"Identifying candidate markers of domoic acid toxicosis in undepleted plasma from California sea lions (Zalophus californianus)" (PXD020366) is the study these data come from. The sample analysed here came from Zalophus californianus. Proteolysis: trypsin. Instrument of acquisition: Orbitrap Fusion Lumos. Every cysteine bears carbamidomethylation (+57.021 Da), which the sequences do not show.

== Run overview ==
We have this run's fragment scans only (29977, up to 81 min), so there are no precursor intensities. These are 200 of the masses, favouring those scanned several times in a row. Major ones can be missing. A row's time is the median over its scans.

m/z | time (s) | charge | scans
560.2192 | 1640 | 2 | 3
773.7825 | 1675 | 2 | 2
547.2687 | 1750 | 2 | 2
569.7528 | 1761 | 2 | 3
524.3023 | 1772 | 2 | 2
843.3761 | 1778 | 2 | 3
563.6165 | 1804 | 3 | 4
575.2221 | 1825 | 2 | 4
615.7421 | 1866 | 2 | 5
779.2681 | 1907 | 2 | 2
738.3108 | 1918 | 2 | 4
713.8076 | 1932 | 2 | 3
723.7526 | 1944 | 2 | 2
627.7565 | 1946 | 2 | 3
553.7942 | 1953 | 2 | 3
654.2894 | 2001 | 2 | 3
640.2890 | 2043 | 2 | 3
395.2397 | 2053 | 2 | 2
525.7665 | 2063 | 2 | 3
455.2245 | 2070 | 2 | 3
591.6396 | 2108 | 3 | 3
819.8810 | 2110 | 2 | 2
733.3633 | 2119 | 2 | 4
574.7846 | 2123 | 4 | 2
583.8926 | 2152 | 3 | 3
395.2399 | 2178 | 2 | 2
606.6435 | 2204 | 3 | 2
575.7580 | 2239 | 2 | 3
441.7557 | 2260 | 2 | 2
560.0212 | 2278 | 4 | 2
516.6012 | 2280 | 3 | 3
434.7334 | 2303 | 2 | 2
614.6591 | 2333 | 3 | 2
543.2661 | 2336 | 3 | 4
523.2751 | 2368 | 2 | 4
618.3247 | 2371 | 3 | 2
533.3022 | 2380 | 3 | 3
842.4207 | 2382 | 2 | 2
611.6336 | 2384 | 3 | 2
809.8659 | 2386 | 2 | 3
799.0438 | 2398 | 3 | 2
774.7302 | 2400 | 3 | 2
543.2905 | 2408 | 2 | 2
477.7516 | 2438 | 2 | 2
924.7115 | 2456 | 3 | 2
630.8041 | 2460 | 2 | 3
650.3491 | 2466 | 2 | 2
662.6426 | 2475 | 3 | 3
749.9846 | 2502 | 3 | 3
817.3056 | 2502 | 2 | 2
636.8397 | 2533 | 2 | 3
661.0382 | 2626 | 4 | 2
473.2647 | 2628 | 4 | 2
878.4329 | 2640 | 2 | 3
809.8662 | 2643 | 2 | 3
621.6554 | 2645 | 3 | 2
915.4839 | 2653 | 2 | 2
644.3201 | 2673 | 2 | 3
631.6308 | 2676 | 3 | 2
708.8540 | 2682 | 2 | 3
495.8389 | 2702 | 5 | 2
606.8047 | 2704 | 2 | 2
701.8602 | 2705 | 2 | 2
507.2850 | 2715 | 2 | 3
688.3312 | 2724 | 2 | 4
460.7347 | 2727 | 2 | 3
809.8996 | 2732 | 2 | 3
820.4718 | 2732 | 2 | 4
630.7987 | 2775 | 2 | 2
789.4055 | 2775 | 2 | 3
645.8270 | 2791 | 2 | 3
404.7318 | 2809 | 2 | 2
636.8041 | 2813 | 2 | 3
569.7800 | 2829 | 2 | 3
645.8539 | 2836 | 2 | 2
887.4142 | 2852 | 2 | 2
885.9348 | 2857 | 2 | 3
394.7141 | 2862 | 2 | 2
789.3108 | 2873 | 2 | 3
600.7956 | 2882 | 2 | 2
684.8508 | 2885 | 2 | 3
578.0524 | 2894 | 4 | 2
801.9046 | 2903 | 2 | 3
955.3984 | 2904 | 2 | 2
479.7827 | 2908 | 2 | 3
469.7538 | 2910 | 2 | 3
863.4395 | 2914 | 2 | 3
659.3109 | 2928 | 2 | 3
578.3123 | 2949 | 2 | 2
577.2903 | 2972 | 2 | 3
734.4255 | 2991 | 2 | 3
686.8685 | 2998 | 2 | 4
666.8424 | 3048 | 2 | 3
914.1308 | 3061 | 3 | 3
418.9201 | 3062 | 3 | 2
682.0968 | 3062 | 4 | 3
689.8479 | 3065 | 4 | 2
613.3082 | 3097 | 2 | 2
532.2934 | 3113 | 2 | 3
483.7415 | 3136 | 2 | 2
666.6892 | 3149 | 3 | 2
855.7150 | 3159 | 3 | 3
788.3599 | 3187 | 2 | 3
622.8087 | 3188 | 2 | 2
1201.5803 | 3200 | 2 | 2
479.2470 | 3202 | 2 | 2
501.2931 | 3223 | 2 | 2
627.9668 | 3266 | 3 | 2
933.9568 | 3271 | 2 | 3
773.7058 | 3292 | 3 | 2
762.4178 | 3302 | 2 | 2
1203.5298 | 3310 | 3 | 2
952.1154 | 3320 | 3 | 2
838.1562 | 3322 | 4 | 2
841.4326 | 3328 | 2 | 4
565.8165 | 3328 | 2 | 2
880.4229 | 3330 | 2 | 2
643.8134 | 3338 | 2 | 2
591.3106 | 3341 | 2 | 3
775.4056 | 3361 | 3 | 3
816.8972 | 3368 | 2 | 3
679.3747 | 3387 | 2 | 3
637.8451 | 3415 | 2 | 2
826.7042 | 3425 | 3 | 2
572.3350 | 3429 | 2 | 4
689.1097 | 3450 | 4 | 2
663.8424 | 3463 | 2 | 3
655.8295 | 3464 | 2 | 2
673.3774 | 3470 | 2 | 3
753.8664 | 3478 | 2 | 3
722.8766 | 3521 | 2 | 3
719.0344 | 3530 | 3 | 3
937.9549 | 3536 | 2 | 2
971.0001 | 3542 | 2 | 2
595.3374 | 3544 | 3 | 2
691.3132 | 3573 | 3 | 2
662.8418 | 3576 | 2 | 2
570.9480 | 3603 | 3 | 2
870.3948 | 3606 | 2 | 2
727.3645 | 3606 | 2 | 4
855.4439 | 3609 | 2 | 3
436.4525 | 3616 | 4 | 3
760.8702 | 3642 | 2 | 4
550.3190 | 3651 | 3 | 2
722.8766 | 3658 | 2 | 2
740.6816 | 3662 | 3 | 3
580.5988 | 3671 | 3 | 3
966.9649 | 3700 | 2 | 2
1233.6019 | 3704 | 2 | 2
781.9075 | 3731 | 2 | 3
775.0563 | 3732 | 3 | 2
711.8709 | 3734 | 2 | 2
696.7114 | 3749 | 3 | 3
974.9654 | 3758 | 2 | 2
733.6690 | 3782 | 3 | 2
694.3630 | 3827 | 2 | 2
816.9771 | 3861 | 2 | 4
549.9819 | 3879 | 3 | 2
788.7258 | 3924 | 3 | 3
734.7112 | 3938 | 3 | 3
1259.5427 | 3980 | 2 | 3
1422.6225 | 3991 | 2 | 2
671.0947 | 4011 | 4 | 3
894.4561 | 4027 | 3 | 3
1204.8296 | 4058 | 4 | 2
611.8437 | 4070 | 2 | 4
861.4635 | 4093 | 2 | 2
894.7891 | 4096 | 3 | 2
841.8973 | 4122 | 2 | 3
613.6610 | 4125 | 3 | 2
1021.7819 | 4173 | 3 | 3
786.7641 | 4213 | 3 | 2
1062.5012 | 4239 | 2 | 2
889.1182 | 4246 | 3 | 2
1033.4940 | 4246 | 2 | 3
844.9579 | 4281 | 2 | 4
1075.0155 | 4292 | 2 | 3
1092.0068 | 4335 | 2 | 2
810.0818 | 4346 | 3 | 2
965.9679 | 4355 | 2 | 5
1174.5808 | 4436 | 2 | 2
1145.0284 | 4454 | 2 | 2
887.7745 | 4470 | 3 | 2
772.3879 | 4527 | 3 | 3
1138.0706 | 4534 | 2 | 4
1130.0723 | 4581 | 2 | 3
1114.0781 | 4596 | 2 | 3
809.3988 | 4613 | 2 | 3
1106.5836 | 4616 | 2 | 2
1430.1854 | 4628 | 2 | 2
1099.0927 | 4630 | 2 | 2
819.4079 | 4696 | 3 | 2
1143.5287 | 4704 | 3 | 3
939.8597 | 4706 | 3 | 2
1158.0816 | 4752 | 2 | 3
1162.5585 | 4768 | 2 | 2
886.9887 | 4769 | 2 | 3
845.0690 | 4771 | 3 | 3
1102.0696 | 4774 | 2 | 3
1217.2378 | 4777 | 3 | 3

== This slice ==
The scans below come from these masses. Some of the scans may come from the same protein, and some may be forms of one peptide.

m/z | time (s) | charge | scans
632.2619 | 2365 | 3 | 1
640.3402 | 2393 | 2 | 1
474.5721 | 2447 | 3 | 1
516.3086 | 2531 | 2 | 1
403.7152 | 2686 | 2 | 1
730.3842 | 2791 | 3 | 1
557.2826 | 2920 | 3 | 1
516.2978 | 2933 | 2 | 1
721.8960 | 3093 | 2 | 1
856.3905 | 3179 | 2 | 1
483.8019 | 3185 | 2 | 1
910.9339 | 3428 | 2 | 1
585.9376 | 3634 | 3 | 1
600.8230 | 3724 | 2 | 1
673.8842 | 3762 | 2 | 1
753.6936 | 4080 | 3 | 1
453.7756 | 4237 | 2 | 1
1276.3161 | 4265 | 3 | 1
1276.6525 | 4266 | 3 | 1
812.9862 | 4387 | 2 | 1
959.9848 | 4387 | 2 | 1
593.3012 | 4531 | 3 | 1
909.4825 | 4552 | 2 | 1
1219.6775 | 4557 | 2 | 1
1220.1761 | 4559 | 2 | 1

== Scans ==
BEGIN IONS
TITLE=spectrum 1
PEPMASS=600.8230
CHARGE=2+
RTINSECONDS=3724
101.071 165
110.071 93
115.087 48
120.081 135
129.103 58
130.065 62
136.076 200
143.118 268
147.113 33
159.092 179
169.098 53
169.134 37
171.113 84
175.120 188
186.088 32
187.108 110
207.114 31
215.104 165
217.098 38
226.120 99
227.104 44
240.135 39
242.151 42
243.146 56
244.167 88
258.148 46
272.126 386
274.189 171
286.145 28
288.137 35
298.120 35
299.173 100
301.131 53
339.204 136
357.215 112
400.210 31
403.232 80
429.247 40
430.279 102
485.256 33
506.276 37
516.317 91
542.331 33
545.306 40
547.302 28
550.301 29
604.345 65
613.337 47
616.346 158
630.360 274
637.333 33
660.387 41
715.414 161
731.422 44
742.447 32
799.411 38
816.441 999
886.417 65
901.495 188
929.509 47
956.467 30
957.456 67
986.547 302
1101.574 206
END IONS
Best candidate: VDGIWNLEVR
Conf.: 99%
Protein: Apolipoprotein B-100 isoform X2 (APOB, A0A6J2F921)
Assigned peaks:
mz,ion
816.441,y6
272.126,b3
986.547,y8
630.360,y5
143.118,int. GI-CO
1101.574,y9
175.120,y1
159.092,immonium W
274.189,y2
215.104,b2
187.108,a2
516.317,y4
171.113,int. GI
403.232,y3
301.131,int. WN
613.337,y5-NH3
799.411,y6-NH3
400.210,y6-NH3++

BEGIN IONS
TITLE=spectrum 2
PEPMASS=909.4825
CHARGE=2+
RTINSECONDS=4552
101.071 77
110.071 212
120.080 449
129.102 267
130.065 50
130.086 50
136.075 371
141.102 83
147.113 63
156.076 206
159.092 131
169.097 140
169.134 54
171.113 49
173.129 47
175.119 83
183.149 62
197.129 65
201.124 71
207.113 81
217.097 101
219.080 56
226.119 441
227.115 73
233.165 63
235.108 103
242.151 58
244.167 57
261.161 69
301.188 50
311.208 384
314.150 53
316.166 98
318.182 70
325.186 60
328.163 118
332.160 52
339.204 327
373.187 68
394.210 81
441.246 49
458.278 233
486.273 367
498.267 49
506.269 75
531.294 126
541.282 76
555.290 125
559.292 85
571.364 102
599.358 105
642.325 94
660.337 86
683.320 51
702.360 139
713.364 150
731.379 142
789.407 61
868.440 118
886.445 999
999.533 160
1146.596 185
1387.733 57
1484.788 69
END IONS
Best candidate: FSVPAGIFIPSFGGLTAH
Conf.: 99%
Protein: Apolipoprotein B-100 isoform X2 (APOB, A0A6J2F921)
Assigned peaks:
mz,ion
886.445,y9
120.080,immonium F
226.119,int. PAG
486.273,int. PAGIF
339.204,int. PAGI
110.071,immonium H
156.076,y1
1146.596,y11
999.533,y10
169.097,int. PA
702.360,y7
531.294,a6
555.290,y6
868.440,y9-H2O
328.163,y3
599.358,int. PAGIFI
235.108,b2
217.097,b2-H2O
316.166,b3-H2O
559.292,b6
141.102,int. PA-CO
207.113,a2
541.282,b6-H2O
227.115,y2
318.182,int. GIF
261.161,int. IF
1484.788,y15
197.129,int. VP
233.165,int. IF-CO
325.186,int. VPAG
242.151,int. AGI
1387.733,y14
169.134,int. VP-CO
314.150,int. PSF-H2O
332.160,int. PSF
498.267,y5
171.113,int. GI
441.246,y4

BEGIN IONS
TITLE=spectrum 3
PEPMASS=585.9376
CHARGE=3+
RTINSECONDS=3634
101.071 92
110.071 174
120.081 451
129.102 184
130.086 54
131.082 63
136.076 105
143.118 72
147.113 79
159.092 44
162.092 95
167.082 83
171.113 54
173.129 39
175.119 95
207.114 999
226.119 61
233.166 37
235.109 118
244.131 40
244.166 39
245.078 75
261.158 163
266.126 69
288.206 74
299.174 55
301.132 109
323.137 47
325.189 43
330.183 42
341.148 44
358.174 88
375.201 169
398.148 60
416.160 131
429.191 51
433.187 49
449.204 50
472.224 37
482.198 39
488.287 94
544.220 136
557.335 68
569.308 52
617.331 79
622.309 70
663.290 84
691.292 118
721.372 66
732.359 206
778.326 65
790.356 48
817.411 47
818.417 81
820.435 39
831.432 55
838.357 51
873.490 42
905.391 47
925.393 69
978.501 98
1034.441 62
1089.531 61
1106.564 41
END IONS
Best candidate: SFDYHQFVDEINNK
Conf.: 99%
Protein: Apolipoprotein B-100 isoform X2 (APOB, A0A6J2F921)
Assigned peaks:
mz,ion
207.114,a2
120.081,immonium F
732.359,y6
129.102,y1-H2O
110.071,immonium H
375.201,y3
261.158,y2
544.220,int. DYHQ
416.160,int. DYH
235.109,b2
301.132,int. YH
136.076,immonium Y
978.501,y8
488.287,y4
101.071,immonium Q
358.174,y3-NH3
147.113,y1
617.331,y5
245.078,int. DE
622.309,y10++
925.393,b7
266.126,int. HQ
778.326,b6
131.082,y2++
1089.531,y9-NH3
831.432,y7
130.086,y1-NH3
429.191,int. YHQ
1106.564,y9
244.131,y2-NH3

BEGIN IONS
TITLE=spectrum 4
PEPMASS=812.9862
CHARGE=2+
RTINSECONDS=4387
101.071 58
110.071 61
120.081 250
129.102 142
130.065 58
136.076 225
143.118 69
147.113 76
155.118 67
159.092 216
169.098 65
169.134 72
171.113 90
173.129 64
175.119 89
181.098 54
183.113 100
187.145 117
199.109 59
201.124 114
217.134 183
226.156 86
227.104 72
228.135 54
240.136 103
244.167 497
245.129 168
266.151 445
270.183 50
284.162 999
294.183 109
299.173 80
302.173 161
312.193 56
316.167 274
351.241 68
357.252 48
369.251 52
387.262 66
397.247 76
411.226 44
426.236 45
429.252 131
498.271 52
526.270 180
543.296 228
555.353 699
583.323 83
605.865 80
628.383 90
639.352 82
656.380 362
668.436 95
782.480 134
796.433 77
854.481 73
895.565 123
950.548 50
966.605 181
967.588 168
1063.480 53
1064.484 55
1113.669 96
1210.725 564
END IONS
Best candidate: LSTLPFALNIPTLPK
Conf.: 99%
Protein: Apolipoprotein B-100 isoform X2 (APOB, A0A6J2F921)
Assigned peaks:
mz,ion
284.162,b3-H2O
555.353,y5
1210.725,y11
244.167,y2
656.380,int. PFALNI
316.167,int. PFA
120.081,immonium F
543.296,int. PFALN
217.134,int. PF-CO
966.605,y9
245.129,int. PF
302.173,b3
129.102,y1-H2O
782.480,y7
429.252,int. LPFA
895.565,y8
201.124,b2
294.183,int. TLP-H2O
183.113,b2-H2O
1113.669,y10
668.436,y6
171.113,int. PT-CO
226.156,y2-H2O
299.173,int. ALN
605.865,y11++
147.113,y1
397.247,b4-H2O
173.129,a2
199.109,int. PT
312.193,int. TLP
181.098,int. PT-H2O
228.135,int. LN
357.252,y3
426.236,int. NIPT

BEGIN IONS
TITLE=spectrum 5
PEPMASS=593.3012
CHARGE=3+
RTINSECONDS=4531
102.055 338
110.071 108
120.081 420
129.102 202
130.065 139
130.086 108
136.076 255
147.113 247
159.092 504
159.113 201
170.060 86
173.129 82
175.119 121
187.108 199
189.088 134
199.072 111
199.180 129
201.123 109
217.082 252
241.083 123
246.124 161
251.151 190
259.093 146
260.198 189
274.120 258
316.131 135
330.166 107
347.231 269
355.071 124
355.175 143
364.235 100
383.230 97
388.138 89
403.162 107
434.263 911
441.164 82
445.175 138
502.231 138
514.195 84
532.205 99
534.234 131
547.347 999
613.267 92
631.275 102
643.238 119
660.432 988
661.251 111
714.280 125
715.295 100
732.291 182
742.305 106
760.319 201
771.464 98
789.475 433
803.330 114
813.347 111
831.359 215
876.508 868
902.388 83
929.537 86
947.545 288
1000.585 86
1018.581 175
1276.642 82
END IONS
Best candidate: VSWEEEAASELLSSLK
Conf.: 99%
Protein: Apolipoprotein B-100 isoform X2 (APOB, A0A6J2F921)
Assigned peaks:
mz,ion
547.347,y5
660.432,y6
434.263,y4
876.508,y8
159.092,immonium W
789.475,y7
102.055,immonium E
947.545,y9
347.231,y3
274.120,int. SW
217.082,int. SE
147.113,y1
831.359,b7
129.102,y1-H2O
159.113,a2
760.319,b6
187.108,b2
260.198,y2
1018.581,y10
246.124,int. SW-CO
259.093,int. EE
355.175,b3-H2O
445.175,int. WEE
502.231,b4
316.131,int. WE
189.088,int. SE-CO
241.083,int. EE-H2O
813.347,b7-H2O
199.072,int. SE-H2O
201.123,int. LS
130.086,y1-NH3
403.162,int. SWE
330.166,int. SEL
742.305,b6-H2O
631.275,b5
532.205,int. SWEE
771.464,y7-H2O
613.267,b5-H2O
388.138,int. EEE
929.537,y9-H2O
902.388,b8
173.129,int. LS-CO

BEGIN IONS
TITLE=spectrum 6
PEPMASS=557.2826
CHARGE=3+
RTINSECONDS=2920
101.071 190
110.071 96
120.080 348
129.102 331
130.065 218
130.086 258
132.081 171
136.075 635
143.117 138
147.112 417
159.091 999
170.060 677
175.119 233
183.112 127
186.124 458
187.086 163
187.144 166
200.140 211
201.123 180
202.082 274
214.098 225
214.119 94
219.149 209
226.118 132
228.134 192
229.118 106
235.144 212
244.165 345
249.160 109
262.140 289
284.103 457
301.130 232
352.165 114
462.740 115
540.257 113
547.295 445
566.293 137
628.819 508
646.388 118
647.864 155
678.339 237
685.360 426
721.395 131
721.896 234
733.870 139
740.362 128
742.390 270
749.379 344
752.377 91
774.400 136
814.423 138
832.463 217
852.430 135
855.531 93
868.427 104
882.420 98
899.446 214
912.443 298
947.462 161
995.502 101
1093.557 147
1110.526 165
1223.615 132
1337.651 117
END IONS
Best candidate: WNLYYRPQSSLDK
Conf.: 99%
Protein: Apolipoprotein B-100 isoform X2 (APOB, A0A6J2F921)
Assigned peaks:
mz,ion
159.091,immonium W
136.075,immonium Y
628.819,y10++
284.103,b2-NH3
685.360,y11++
147.112,y1
129.102,y1-H2O
262.140,y2
742.390,y12++
130.086,y1-NH3
301.130,b2
101.071,immonium Q
1093.557,y9
733.870,y12-NH3++
774.400,y7

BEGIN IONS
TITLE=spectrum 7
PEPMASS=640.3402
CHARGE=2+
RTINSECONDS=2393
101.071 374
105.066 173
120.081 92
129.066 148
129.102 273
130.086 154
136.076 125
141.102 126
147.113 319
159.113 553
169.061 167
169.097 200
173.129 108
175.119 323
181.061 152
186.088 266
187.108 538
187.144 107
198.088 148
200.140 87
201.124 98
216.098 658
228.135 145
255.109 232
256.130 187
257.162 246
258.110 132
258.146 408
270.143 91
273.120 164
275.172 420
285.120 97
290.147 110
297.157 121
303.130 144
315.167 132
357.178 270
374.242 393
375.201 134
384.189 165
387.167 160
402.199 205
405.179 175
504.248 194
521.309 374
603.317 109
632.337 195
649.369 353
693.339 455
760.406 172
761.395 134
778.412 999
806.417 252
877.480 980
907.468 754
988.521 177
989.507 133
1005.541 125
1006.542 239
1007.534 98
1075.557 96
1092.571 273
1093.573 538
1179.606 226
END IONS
Best candidate: VSSQVEQFVQK at M+1
Conf.: 99%
Protein: Apolipoprotein B-100 isoform X2 (APOB, A0A6J2F921)
Assigned peaks:
mz,ion
778.412,y6
877.480,y7
216.098,int. SQ
159.113,a2
187.108,b2
1093.573,y9 M+1
275.172,y2
258.146,y2-NH3
374.242,y3
521.309,y4
101.071,immonium Q
649.369,y5
147.113,y1
129.102,y1-H2O
1092.571,y9
357.178,int. QVE
257.162,y2-H2O
1006.542,y8 M+1
1179.606,y10
402.199,b4
169.097,b2-H2O
632.337,y5-NH3
504.248,int. VEQF
256.130,b3-H2O
988.521,y8-NH3
405.179,int. EQF
760.406,y6-H2O
384.189,b4-H2O
387.167,int. EQF-H2O
130.086,y1-NH3
198.088,int. SQ-H2O
228.135,int. QV
303.130,int. SSQ
375.201,int. QFV
315.167,int. SQV
258.110,int. EQ
1005.541,y8
297.157,int. SQV-H2O
285.120,int. SSQ-H2O
120.081,immonium F
200.140,int. QV-CO

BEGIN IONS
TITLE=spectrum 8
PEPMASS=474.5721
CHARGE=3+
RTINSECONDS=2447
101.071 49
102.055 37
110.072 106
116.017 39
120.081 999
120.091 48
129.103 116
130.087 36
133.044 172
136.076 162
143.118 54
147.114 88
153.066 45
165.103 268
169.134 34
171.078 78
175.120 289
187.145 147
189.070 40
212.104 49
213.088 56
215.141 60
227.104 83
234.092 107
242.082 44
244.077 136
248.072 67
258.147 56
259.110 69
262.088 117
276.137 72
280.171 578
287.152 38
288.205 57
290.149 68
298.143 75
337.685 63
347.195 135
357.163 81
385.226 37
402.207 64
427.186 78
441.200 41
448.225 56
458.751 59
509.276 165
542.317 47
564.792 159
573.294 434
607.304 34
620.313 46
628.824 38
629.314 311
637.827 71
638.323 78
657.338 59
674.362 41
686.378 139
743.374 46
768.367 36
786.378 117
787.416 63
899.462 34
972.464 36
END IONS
Best candidate: FQETLEDIRDR
Conf.: 99%
Protein: Apolipoprotein B-100 isoform X2 (APOB, A0A6J2F921)
Assigned peaks:
mz,ion
120.081,immonium F
280.171,y4++
629.314,y10-NH3++
175.120,y1
509.276,y8++
564.792,y9-H2O++
187.145,int. TL-CO
786.378,y6-NH3
638.323,y10++ M+1
276.137,b2
637.827,y10++
259.110,b2-NH3
290.149,y2
402.207,y6++
337.685,y5++
215.141,int. TL
458.751,y7++
657.338,y5-NH3
101.071,immonium Q
542.317,y4-NH3
674.362,y5
628.824,y10-H2O++
102.055,immonium E
899.462,y7-NH3

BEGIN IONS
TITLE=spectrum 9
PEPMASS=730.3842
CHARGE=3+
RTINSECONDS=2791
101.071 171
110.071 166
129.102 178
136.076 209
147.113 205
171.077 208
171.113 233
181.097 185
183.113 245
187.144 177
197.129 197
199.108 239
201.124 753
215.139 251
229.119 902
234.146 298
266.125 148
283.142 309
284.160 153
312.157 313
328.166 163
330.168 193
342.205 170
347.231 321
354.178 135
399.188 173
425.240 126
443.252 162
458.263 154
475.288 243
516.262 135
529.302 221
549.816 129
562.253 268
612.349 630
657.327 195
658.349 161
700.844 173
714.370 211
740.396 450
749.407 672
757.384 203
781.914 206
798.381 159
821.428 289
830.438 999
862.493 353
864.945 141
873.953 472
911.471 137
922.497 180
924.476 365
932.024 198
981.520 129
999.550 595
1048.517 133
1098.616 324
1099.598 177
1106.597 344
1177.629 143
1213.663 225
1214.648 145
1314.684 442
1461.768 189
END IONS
Best candidate: LDITSPTFTDVHLHHQLSK
Conf.: 99%
Protein: Apolipoprotein B-100 isoform X2 (APOB, A0A6J2F921)
Assigned peaks:
mz,ion
830.438,y14++
229.119,b2
201.124,a2
749.407,y6
612.349,y5
999.550,y8
873.953,y15++
1314.684,y11
924.476,y16++
862.493,y7
1098.616,y9
347.231,y3
312.157,int. DIT-H2O
234.146,y2
821.428,y14-H2O++
562.253,int. PTFTD
215.139,int. IT
475.288,y4
199.108,int. PT
171.113,int. PT-CO
1213.663,y10
781.914,y13++
147.113,y1
197.129,int. IT-H2O
330.168,int. DIT
1461.768,y12
181.097,int. PT-H2O
129.102,y1-H2O
187.144,int. IT-CO
101.071,immonium Q
342.205,b3
110.071,immonium H
443.252,b4
458.263,y4-NH3
266.125,int. HQ
864.945,y15-H2O++
549.816,y9++
425.240,b4-H2O

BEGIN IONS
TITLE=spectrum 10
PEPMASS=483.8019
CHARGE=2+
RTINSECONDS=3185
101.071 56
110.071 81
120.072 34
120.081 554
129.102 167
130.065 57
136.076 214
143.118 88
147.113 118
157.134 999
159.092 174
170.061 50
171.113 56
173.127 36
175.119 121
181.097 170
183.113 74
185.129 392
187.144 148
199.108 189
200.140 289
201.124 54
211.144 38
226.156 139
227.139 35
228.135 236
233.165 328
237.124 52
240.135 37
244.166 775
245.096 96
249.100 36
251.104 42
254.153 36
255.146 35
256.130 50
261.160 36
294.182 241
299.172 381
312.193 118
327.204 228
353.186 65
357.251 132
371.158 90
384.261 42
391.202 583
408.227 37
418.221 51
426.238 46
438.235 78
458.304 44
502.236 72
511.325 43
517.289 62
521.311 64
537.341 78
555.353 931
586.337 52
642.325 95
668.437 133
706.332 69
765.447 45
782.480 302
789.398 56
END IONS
Compared with scan 4, the neutral mass is about 658.37 Da lighter. Recurring here: scan 4's y1, y2, y3, y5, y6 and y7.
Best candidate: ALNIPTLPK
Conf.: 99%
Protein: Apolipoprotein B-100 isoform X2 (APOB, A0A6J2F921)
Assigned peaks:
mz,ion
157.134,a2
555.353,y5
244.166,y2
185.129,b2
299.172,b3
782.480,y7
200.140,int. LN-CO
294.182,int. IPT-H2O
228.135,int. LN
199.108,int. PT
181.097,int. PT-H2O
129.102,y1-H2O
226.156,y2-H2O
668.437,y6
357.251,y3
147.113,y1
312.193,int. IPT
537.341,y5-H2O
171.113,int. PT-CO
426.238,int. NIPT
765.447,y7-NH3
458.304,y4
211.144,int. IP
227.139,y2-NH3

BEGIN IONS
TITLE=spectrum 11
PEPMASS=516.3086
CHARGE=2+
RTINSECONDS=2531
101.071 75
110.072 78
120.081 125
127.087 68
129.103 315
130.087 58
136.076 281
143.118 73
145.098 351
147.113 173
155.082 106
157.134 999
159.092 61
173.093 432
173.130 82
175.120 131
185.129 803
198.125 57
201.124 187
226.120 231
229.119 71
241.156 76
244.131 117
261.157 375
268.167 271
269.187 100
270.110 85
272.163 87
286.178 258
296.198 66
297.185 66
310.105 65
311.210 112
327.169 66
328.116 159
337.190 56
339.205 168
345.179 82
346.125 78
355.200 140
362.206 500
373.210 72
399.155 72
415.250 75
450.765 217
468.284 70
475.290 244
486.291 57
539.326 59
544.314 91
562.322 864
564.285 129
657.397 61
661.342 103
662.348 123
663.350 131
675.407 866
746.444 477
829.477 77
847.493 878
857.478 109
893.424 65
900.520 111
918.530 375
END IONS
Best candidate: LATALSLTNK
Conf.: 99%
Protein: Apolipoprotein B-100 isoform X2 (APOB, A0A6J2F921)
Assigned peaks:
mz,ion
157.134,a2
847.493,y8
675.407,y6
562.322,y5
185.129,b2
362.206,y3
746.444,y7
173.093,int. AT
918.530,y9
261.157,y2
145.098,int. AT-CO
129.103,y1-H2O
268.167,b3-H2O
286.178,b3
475.290,y4
450.765,y9-H2O++
201.124,int. LS
147.113,y1
339.205,b4-H2O
244.131,y2-NH3
900.520,y9-H2O
155.082,int. AT-H2O
544.314,y5-H2O
272.163,int. ALS
345.179,y3-NH3
173.130,int. LS-CO
829.477,y8-H2O
373.210,int. TALS
657.397,y6-H2O
539.326,b6-H2O
130.087,y1-NH3

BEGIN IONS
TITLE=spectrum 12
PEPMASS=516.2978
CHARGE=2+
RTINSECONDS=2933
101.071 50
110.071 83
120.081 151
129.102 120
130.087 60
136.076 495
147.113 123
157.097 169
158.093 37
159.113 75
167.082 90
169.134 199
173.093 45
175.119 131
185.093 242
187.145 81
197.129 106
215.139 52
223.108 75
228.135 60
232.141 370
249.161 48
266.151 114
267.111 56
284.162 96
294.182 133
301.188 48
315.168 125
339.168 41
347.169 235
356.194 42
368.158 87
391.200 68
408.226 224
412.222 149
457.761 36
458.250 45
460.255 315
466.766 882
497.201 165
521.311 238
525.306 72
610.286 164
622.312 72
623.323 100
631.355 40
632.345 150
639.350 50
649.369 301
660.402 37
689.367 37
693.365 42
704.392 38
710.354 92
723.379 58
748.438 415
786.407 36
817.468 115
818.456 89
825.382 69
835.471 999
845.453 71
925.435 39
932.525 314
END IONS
Best candidate: VPSVQINFK
Conf.: 99%
Protein: Apolipoprotein B-100 isoform X2 (APOB, A0A6J2F921)
Assigned peaks:
mz,ion
835.471,y7
466.766,y8++
748.438,y6
932.525,y8
649.369,y5
185.093,int. PS
521.311,y4
408.226,y3
169.134,a2
157.097,int. PS-CO
120.081,immonium F
632.345,y5-NH3
412.222,int. PSVQ
294.182,y2
315.168,int. SVQ
147.113,y1
129.102,y1-H2O
266.151,b3-H2O
197.129,b2
284.162,b3
167.082,int. PS-H2O
525.306,int. PSVQI
391.200,y3-NH3
228.135,int. VQ
130.087,y1-NH3
101.071,immonium Q
639.350,int. PSVQIN
458.250,y8-NH3++
356.194,int. QIN
457.761,y8-H2O++
Probably co-isolated: TEHELLDSYIDGR (3+), giving y1 175.119, y2 232.141, y3 347.169, b3 368.158, y4 460.255, b4 497.201, b5 610.286, y6 710.354, y7 825.382, b8 925.435

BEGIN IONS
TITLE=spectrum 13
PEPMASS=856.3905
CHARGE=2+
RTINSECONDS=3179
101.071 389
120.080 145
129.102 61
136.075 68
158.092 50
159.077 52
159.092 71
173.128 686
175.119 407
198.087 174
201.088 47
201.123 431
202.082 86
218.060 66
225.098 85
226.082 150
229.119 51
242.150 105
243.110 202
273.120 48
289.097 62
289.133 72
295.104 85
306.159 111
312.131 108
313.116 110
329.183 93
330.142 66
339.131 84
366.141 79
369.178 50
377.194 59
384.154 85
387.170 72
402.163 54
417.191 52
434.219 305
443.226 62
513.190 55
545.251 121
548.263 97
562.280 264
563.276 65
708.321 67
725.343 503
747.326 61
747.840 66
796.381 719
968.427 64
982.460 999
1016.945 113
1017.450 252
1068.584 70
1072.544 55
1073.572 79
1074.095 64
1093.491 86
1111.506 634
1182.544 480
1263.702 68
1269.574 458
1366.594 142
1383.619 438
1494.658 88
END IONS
Best candidate: SLQNSAEWAYQGAMR
Conf.: 90%
Protein: Apolipoprotein B-100 isoform X2 (APOB, A0A6J2F921)
Assigned peaks:
mz,ion
982.460,y8
796.381,y7
173.128,a2
1111.506,y9
725.343,y6
1182.544,y10
1269.574,y11
1383.619,y12
201.123,b2
175.119,y1
101.071,immonium Q
434.219,y4
562.280,y5
243.110,int. QN
1366.594,y12-NH3
545.251,y5-NH3
306.159,y2
312.131,int. QNS-H2O
242.150,int. LQ
329.183,b3
1494.658,y13-NH3
1093.491,y9-H2O
202.082,int. NS
289.133,y2-NH3
387.170,int. AEW
159.092,immonium W
136.075,immonium Y
708.321,y6-NH3
330.142,int. QNS
443.226,b4
747.326,y13-H2O++
377.194,y3
402.163,int. NSAE
159.077,int. SA
417.191,y4-NH3
158.092,y1-NH3
273.120,int. NSA
201.088,int. AE

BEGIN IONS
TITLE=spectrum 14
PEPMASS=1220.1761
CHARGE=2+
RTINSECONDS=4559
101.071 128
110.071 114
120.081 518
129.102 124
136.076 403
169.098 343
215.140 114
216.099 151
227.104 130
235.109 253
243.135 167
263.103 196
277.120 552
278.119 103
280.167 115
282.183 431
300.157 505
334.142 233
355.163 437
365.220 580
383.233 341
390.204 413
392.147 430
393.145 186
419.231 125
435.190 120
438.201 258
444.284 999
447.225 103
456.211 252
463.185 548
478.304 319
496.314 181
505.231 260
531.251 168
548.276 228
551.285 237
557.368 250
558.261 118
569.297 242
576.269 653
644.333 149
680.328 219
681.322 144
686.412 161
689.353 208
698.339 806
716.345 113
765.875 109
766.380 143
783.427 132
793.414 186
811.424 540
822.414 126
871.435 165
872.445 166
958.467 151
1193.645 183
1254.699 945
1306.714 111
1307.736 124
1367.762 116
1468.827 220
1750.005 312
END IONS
Best candidate: IADFELPAITIPEQTIEIPSLK at M+1
Conf.: 90%
Protein: Apolipoprotein B-100 isoform X2 (APOB, A0A6J2F921)
Assigned peaks:
mz,ion
444.284,y4
1254.699,y11
698.339,int. PEQTIE
576.269,b5
463.185,int. ADFE
120.081,immonium F
300.157,b3
355.163,int. PEQ
282.183,int. LPA
392.147,int. DFE
390.204,int. FEL
383.233,int. PAIT
1750.005,y16
505.231,int. DFEL
456.211,int. PEQT
557.368,y5
569.297,int. PEQTI
334.142,int. ADF
548.276,a5
1468.827,y13
689.353,b6
496.314,int. PAITI
686.412,y6
101.071,immonium Q
419.231,a4
129.102,y1-H2O
558.261,b5-H2O
447.225,b4

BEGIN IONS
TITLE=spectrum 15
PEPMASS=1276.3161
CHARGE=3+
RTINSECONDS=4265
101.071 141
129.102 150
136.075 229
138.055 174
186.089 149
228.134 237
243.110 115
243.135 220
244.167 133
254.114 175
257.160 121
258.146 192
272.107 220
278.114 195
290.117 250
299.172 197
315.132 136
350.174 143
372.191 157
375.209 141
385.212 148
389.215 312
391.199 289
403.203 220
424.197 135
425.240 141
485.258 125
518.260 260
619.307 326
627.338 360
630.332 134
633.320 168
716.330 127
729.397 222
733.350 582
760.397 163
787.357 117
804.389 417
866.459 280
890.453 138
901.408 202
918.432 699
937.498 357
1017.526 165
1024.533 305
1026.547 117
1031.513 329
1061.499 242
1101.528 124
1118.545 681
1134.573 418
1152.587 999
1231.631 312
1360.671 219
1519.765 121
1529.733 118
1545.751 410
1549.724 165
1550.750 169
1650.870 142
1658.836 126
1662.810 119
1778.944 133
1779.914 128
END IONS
Best candidate: MSALVQVHASQPSSLLEINYLGQELSLNANTENQK
Conf.: 99%
Protein: Apolipoprotein B-100 isoform X2 (APOB, A0A6J2F921)
Assigned peaks:
mz,ion
1152.587,b11
918.432,y8
1118.545,y10
733.350,y6
1134.573,b11-H2O
804.389,y7
1545.751,y14
627.338,int. PSSLLE
937.498,b9
1031.513,y9
619.307,y5
1231.631,y11
389.215,y3
1024.533,b10
391.199,int. INY
866.459,b8
518.260,y4
290.117,b3
228.134,int. VQ
136.075,immonium Y
729.397,b7
243.135,int. LE
272.107,b3-H2O
403.203,b4
1360.671,y12
901.408,y8-NH3
299.172,int. LGQ
278.114,int. NY
258.146,y2-NH3
372.191,y3-NH3
129.102,y1-H2O
186.089,int. GQ
385.212,int. PSSL
375.209,a4
101.071,immonium Q
315.132,int. GQE
424.197,int. HASQ
630.332,b6
716.330,y6-NH3
1658.836,y15
1101.528,y10-NH3
257.160,y2-H2O
1519.765,b15-NH3
787.357,y7-NH3
243.110,int. NQ

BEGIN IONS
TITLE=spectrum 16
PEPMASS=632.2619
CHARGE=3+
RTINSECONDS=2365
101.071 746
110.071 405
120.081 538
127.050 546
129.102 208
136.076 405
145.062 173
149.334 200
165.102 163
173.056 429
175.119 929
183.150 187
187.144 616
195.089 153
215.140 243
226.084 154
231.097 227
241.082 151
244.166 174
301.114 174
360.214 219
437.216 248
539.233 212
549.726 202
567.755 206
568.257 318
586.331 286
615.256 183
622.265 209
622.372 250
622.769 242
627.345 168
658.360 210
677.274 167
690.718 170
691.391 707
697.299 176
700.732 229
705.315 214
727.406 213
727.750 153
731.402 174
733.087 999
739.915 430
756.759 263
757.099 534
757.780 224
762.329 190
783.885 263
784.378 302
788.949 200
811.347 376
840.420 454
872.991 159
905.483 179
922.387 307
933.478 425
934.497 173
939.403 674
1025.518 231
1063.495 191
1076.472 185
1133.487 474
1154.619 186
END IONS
Best candidate: GDQADFQGHQNEMFDR
Conf.: 99%
Protein: Apolipoprotein B-100 isoform X2 (APOB, A0A6J2F921)
Assigned peaks:
mz,ion
175.119,y1
101.071,immonium Q
939.403,y7
120.081,immonium F
1133.487,y9
173.056,b2
110.071,immonium H
811.347,y6
568.257,y4
922.387,y7-NH3
437.216,y3
622.769,y10-NH3++
622.265,y10-H2O++
762.329,y12++
1076.472,y8
697.299,y5
301.114,b3
145.062,a2

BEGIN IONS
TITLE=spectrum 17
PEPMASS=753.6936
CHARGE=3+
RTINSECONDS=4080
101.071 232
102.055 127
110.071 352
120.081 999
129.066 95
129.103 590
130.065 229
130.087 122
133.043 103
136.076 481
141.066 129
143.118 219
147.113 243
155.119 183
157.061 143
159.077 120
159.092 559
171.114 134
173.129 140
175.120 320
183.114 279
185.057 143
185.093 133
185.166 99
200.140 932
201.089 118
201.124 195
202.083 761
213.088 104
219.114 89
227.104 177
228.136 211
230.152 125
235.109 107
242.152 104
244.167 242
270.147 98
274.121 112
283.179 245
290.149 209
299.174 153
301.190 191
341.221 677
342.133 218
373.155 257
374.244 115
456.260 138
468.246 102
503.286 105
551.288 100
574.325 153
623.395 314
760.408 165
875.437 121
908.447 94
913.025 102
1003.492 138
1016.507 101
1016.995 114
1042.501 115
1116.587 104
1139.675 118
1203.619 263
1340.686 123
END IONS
Best candidate: NLTDFAEQHSIQDWAENLK
Conf.: 99%
Protein: Apolipoprotein B-100 isoform X2 (APOB, A0A6J2F921)
Assigned peaks:
mz,ion
120.081,immonium F
200.140,a2
129.103,y1-H2O
159.092,immonium W
110.071,immonium H
1203.619,y10
373.155,int. DWA
147.113,y1
101.071,immonium Q
228.136,b2
301.190,a3
760.408,y6
574.325,y5
1003.492,y8
102.055,immonium E
1340.686,y11
130.087,y1-NH3
875.437,y7
374.244,y3
503.286,y4
1116.587,y9
908.447,y15++

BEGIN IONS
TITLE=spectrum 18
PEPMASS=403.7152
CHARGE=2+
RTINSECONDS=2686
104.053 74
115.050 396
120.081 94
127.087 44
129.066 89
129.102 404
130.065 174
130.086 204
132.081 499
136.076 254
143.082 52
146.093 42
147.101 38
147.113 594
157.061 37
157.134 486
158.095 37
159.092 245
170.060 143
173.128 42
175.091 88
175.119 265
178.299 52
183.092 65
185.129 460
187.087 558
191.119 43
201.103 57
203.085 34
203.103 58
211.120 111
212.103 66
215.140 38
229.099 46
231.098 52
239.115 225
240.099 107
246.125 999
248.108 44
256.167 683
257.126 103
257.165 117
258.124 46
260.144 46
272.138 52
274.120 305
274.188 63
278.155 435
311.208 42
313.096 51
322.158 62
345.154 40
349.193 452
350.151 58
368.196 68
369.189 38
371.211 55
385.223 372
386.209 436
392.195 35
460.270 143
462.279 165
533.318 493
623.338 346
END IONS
Best candidate: SWAIAMK
Conf.: 98%
Protein: Apolipoprotein B-100 isoform X2 (APOB, A0A6J2F921)
Assigned peaks:
mz,ion
246.125,a2
256.167,int. AIA
147.113,y1
533.318,y5
349.193,y3
278.155,y2
129.102,y1-H2O
274.120,b2
159.092,immonium W
130.086,y1-NH3
462.279,y4
104.053,immonium M
371.211,int. WAI
260.144,y2-H2O
345.154,b3

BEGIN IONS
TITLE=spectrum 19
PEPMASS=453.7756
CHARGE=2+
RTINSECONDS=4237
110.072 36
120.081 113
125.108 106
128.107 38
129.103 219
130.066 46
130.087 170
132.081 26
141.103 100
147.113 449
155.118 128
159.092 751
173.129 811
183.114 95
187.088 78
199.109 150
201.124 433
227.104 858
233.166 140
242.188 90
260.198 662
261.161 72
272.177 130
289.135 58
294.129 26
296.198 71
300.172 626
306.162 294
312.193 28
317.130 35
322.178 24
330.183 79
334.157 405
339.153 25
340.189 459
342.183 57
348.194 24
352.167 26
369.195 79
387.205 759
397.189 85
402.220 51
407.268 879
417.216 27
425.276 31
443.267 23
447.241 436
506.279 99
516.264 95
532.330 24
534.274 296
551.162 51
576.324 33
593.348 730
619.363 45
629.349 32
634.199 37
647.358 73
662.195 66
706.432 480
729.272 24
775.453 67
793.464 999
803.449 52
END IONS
Best candidate: LSLWFLK
Conf.: 99%
Protein: Apolipoprotein B-100 isoform X2 (APOB, A0A6J2F921)
Assigned peaks:
mz,ion
793.464,y6
407.268,y3
173.129,a2
387.205,int. SLW
159.092,immonium W
593.348,y4
260.198,y2
300.172,int. LW
706.432,y5
147.113,y1
447.241,int. LWF
201.124,b2
334.157,int. WF
534.274,int. SLWF
306.162,int. WF-CO
129.103,y1-H2O
130.087,y1-NH3
233.166,int. FL-CO
272.177,int. LW-CO
120.081,immonium F
183.114,b2-H2O
242.188,y2-H2O
369.195,int. SLW-H2O
647.358,b5
261.161,int. FL
296.198,b3-H2O
775.453,y6-H2O
619.363,a5
576.324,y4-NH3
629.349,b5-H2O

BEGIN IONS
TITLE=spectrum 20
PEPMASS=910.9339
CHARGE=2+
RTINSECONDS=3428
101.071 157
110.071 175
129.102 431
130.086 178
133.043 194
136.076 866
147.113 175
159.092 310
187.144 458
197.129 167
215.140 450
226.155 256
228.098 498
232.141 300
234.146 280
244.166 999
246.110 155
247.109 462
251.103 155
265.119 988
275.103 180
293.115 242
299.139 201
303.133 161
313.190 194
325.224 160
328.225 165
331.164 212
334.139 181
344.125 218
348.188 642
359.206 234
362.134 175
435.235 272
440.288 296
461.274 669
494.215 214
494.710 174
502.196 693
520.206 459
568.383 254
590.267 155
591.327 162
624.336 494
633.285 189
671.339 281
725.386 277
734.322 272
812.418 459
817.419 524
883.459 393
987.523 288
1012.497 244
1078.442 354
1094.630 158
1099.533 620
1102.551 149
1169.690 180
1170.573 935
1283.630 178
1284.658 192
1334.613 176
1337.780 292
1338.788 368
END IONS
Best candidate: EYSGTIASEASTYLNSK
Conf.: 99%
Protein: Apolipoprotein B-100 isoform X2 (APOB, A0A6J2F921)
Assigned peaks:
mz,ion
265.119,a2
1170.573,y11
136.076,immonium Y
461.274,y4
348.188,y3
1099.533,y10
228.098,int. SGT-H2O
624.336,y5
520.206,b5-H2O
812.418,y7
187.144,int. TI-CO
215.140,int. TI
129.102,y1-H2O
883.459,y8
234.146,y2
725.386,y6
1012.497,y9
293.115,b2
331.164,y3-NH3
633.285,b6-H2O
275.103,b2-H2O
130.086,y1-NH3
147.113,y1
362.134,b3-H2O
197.129,int. TI-H2O
251.103,int. YS
246.110,int. SGT

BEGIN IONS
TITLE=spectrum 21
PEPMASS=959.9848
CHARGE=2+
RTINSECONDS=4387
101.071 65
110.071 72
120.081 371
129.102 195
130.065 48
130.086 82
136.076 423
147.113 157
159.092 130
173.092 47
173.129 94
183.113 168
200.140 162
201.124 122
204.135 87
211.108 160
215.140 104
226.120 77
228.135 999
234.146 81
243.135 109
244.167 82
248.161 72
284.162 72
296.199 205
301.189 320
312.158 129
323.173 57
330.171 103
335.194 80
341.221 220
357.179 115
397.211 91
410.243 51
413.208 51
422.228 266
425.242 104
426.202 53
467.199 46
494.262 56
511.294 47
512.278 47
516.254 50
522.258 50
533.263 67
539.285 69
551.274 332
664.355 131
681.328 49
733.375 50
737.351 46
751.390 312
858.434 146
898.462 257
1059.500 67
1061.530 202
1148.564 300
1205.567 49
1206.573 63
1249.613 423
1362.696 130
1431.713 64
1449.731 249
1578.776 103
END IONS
Best candidate: LNLESLTSYFSIESSTK
Conf.: 99%
Protein: Apolipoprotein B-100 isoform X2 (APOB, A0A6J2F921)
Assigned peaks:
mz,ion
228.135,b2
1249.613,y11
136.076,immonium Y
120.081,immonium F
551.274,y5
751.390,y7
1148.564,y10
422.228,y4
898.462,y8
1449.731,y13
341.221,b3
1061.530,y9
129.102,y1-H2O
183.113,int. SL-H2O
200.140,a2
211.108,b2-NH3
147.113,y1
664.355,y6
1362.696,y12
312.158,int. LES-H2O
201.124,int. SL
357.179,int. NLE
243.135,int. LE
215.140,int. LT
330.171,int. LES
1578.776,y14
173.129,int. SL-CO
130.086,y1-NH3
335.194,y3
248.161,y2
539.285,b5-H2O
533.263,y5-H2O
1431.713,y13-H2O
522.258,y9-H2O++
733.375,y7-H2O

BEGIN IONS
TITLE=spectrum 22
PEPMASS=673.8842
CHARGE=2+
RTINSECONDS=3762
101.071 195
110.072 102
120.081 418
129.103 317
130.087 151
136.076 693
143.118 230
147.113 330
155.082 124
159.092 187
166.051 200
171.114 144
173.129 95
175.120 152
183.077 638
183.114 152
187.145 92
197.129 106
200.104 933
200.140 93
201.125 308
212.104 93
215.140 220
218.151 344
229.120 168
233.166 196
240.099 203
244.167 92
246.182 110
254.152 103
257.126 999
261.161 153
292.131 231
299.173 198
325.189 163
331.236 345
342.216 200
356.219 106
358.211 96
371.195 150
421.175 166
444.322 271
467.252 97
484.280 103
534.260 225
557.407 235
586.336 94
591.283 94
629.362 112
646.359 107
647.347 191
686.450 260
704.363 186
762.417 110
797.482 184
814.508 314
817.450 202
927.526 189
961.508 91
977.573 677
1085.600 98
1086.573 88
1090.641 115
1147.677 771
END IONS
Best candidate: AQGLYQELLLAK
Conf.: 90%
Protein: Apolipoprotein B-100 isoform X2 (APOB, A0A6J2F921)
Assigned peaks:
mz,ion
257.126,b3
200.104,b2
1147.677,y10
136.076,immonium Y
977.573,y8
183.077,b2-NH3
331.236,y3
218.151,y2
147.113,y1
129.103,y1-H2O
814.508,y7
201.125,y2-NH3
444.322,y4
686.450,y6
557.407,y5
292.131,int. YQ
143.118,int. GL-CO
534.260,int. LYQE
240.099,b3-NH3
299.173,int. QGL
101.071,immonium Q
797.482,y7-NH3
421.175,int. YQE
130.087,y1-NH3
371.195,int. QEL
171.114,int. GL
629.362,y11-H2O++
356.219,int. ELL
484.280,int. QELL
200.140,y2-H2O

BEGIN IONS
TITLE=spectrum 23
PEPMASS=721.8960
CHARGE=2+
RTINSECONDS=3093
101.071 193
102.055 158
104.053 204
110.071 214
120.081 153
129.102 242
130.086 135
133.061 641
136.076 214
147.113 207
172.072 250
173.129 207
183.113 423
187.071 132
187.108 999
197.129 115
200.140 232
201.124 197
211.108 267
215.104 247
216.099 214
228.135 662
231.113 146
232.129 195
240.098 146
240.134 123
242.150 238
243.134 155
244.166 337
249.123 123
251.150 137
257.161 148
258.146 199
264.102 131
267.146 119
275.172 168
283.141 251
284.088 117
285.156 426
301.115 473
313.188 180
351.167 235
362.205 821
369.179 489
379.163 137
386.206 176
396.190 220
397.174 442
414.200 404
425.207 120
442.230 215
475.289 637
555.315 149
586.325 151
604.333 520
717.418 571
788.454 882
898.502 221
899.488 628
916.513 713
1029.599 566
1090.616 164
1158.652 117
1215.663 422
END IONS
Best candidate: LNGEIQALELSQK
Conf.: 99%
Protein: Apolipoprotein B-100 isoform X2 (APOB, A0A6J2F921)
Assigned peaks:
mz,ion
788.454,y7
362.205,y3
916.513,y8
228.135,b2
475.289,y4
899.488,y8-NH3
717.418,y6
1029.599,y9
604.333,y5
301.115,int. NGE
397.174,b4-NH3
285.156,b3
183.113,int. LS-H2O
1215.663,y11
414.200,b4
211.108,b2-NH3
172.072,int. NG
129.102,y1-H2O
242.150,int. IQ
200.140,a2
898.502,y8-H2O
396.190,b4-H2O
442.230,int. EIQA
216.099,int. SQ
147.113,y1
173.129,int. LS-CO
258.146,y2-NH3
201.124,int. LS
101.071,immonium Q
313.188,int. IQA
386.206,a4
275.172,y2
102.055,immonium E
243.134,int. EI
586.325,y5-H2O
257.161,a3
130.086,y1-NH3
187.071,int. GE
267.146,b3-H2O

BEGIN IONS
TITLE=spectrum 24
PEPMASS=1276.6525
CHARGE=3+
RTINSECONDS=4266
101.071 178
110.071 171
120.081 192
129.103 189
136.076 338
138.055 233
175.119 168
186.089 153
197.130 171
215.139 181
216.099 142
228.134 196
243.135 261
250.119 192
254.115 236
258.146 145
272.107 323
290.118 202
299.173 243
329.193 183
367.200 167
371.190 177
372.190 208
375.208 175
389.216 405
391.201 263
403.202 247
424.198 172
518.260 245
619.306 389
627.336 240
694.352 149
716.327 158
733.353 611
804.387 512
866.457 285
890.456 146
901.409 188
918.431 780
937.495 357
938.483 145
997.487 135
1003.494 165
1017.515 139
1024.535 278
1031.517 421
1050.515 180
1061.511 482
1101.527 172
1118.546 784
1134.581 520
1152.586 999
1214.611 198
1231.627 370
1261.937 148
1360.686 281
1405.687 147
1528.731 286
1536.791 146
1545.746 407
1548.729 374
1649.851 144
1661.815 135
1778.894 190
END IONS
Best candidate: MSALVQVHASQPSSLLEINYLGQELSLNANTENQK at M+1
Conf.: 95%
Protein: Apolipoprotein B-100 isoform X2 (APOB, A0A6J2F921)
Assigned peaks:
mz,ion
1152.586,b11
1118.546,y10
918.431,y8
733.353,y6
1134.581,b11-H2O
804.387,y7
1031.517,y9
1545.746,y14
389.216,y3
619.306,y5
1231.627,y11
937.495,b9
136.076,immonium Y
272.107,b3-H2O
1528.731,y14-NH3
866.457,b8
1360.686,y12
1024.535,b10
391.201,int. INY
243.135,int. LE
403.202,b4
518.260,y4
299.173,int. LGQ
627.336,int. PSSLLE
372.190,y3-NH3
290.118,b3
1214.611,y11-NH3
228.134,int. VQ
129.103,y1-H2O
901.409,y8-NH3
215.139,int. LE-CO
101.071,immonium Q
375.208,a4
424.198,int. HASQ
1101.527,y10-NH3
110.071,immonium H
716.327,y6-NH3
186.089,int. GQ
1405.687,b14-H2O
1536.791,b15
258.146,y2-NH3
216.099,int. SQ

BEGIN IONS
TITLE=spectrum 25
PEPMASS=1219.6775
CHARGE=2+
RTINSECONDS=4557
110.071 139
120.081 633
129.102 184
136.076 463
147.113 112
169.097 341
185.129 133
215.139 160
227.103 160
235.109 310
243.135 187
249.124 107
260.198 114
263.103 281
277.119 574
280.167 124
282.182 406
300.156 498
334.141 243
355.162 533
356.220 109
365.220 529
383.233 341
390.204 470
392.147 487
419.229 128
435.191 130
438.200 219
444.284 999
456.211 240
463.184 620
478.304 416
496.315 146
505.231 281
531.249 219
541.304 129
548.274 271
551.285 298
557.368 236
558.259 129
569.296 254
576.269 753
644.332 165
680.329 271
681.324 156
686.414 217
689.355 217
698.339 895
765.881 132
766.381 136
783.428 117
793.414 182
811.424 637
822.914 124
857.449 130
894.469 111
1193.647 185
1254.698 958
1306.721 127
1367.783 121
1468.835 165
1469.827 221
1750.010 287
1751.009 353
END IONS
Best candidate: IADFELPAITIPEQTIEIPSLK
Conf.: 99%
Protein: Apolipoprotein B-100 isoform X2 (APOB, A0A6J2F921)
Assigned peaks:
mz,ion
444.284,y4
1254.698,y11
698.339,int. PEQTIE
576.269,b5
120.081,immonium F
463.184,int. ADFE
355.162,int. PEQ
300.156,b3
392.147,int. DFE
390.204,int. FEL
282.182,int. LPA
1751.009,y16 M+1
383.233,int. PAIT
1750.010,y16
505.231,int. DFEL
548.274,a5
569.296,int. PEQTI
334.141,int. ADF
456.211,int. PEQT
557.368,y5
1469.827,y13 M+1
686.414,y6
689.355,b6
129.102,y1-H2O
1468.835,y13
496.315,int. PAITI
185.129,b2
857.449,b8
558.259,b5-H2O
1367.783,y12
260.198,y2
147.113,y1
356.220,int. IEI

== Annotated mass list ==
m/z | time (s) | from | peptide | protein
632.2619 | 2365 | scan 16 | GDQADFQGHQNEMFDR | APOB
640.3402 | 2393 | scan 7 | VSSQVEQFVQK at M+1 | APOB
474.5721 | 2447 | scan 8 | FQETLEDIRDR | APOB
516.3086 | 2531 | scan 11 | LATALSLTNK | APOB
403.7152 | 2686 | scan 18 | SWAIAMK | APOB
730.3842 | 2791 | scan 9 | LDITSPTFTDVHLHHQLSK | APOB
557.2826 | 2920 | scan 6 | WNLYYRPQSSLDK | APOB
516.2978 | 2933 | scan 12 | VPSVQINFK | APOB
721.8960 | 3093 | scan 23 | LNGEIQALELSQK | APOB
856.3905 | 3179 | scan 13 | SLQNSAEWAYQGAMR | APOB
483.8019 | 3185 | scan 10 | ALNIPTLPK | APOB
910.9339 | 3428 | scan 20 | EYSGTIASEASTYLNSK | APOB
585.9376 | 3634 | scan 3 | SFDYHQFVDEINNK | APOB
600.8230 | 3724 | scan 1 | VDGIWNLEVR | APOB
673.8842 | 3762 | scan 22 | AQGLYQELLLAK | APOB
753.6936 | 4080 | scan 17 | NLTDFAEQHSIQDWAENLK | APOB
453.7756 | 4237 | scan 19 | LSLWFLK | APOB
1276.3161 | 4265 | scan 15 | MSALVQVHASQPSSLLEINYLGQELSLNANTENQK | APOB
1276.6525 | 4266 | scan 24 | MSALVQVHASQPSSLLEINYLGQELSLNANTENQK at M+1 | APOB
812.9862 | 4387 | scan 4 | LSTLPFALNIPTLPK | APOB
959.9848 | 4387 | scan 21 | LNLESLTSYFSIESSTK | APOB
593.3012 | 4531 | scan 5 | VSWEEEAASELLSSLK | APOB
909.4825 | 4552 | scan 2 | FSVPAGIFIPSFGGLTAH | APOB
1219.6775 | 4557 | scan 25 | IADFELPAITIPEQTIEIPSLK | APOB
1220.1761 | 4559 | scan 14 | IADFELPAITIPEQTIEIPSLK at M+1 | APOB

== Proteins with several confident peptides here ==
- Scans 1, 2, 3, 4, 5, 6, 7, 8, 9, 10, 11, 12, 13, 14, 15, 16, 17, 18, 19, 20, 21, 22, 23, 24 and 25: 23 peptides of Apolipoprotein B-100 isoform X2 (APOB, A0A6J2F921). These scans cover residues 2416-2429, 2437-2449, 2499-2509, 2547-2565, 2613-2621, 3257-3266, 3343-3359, 3370-3386, 3400-3409, 3458-3492, 3529-3535, 3636-3650, 3709-3748, 3838-3856, 3884-3896, 3918-3933, 3969-3983, 4010-4037, 4305-4315 and 4348-4354 of its 4434 residues.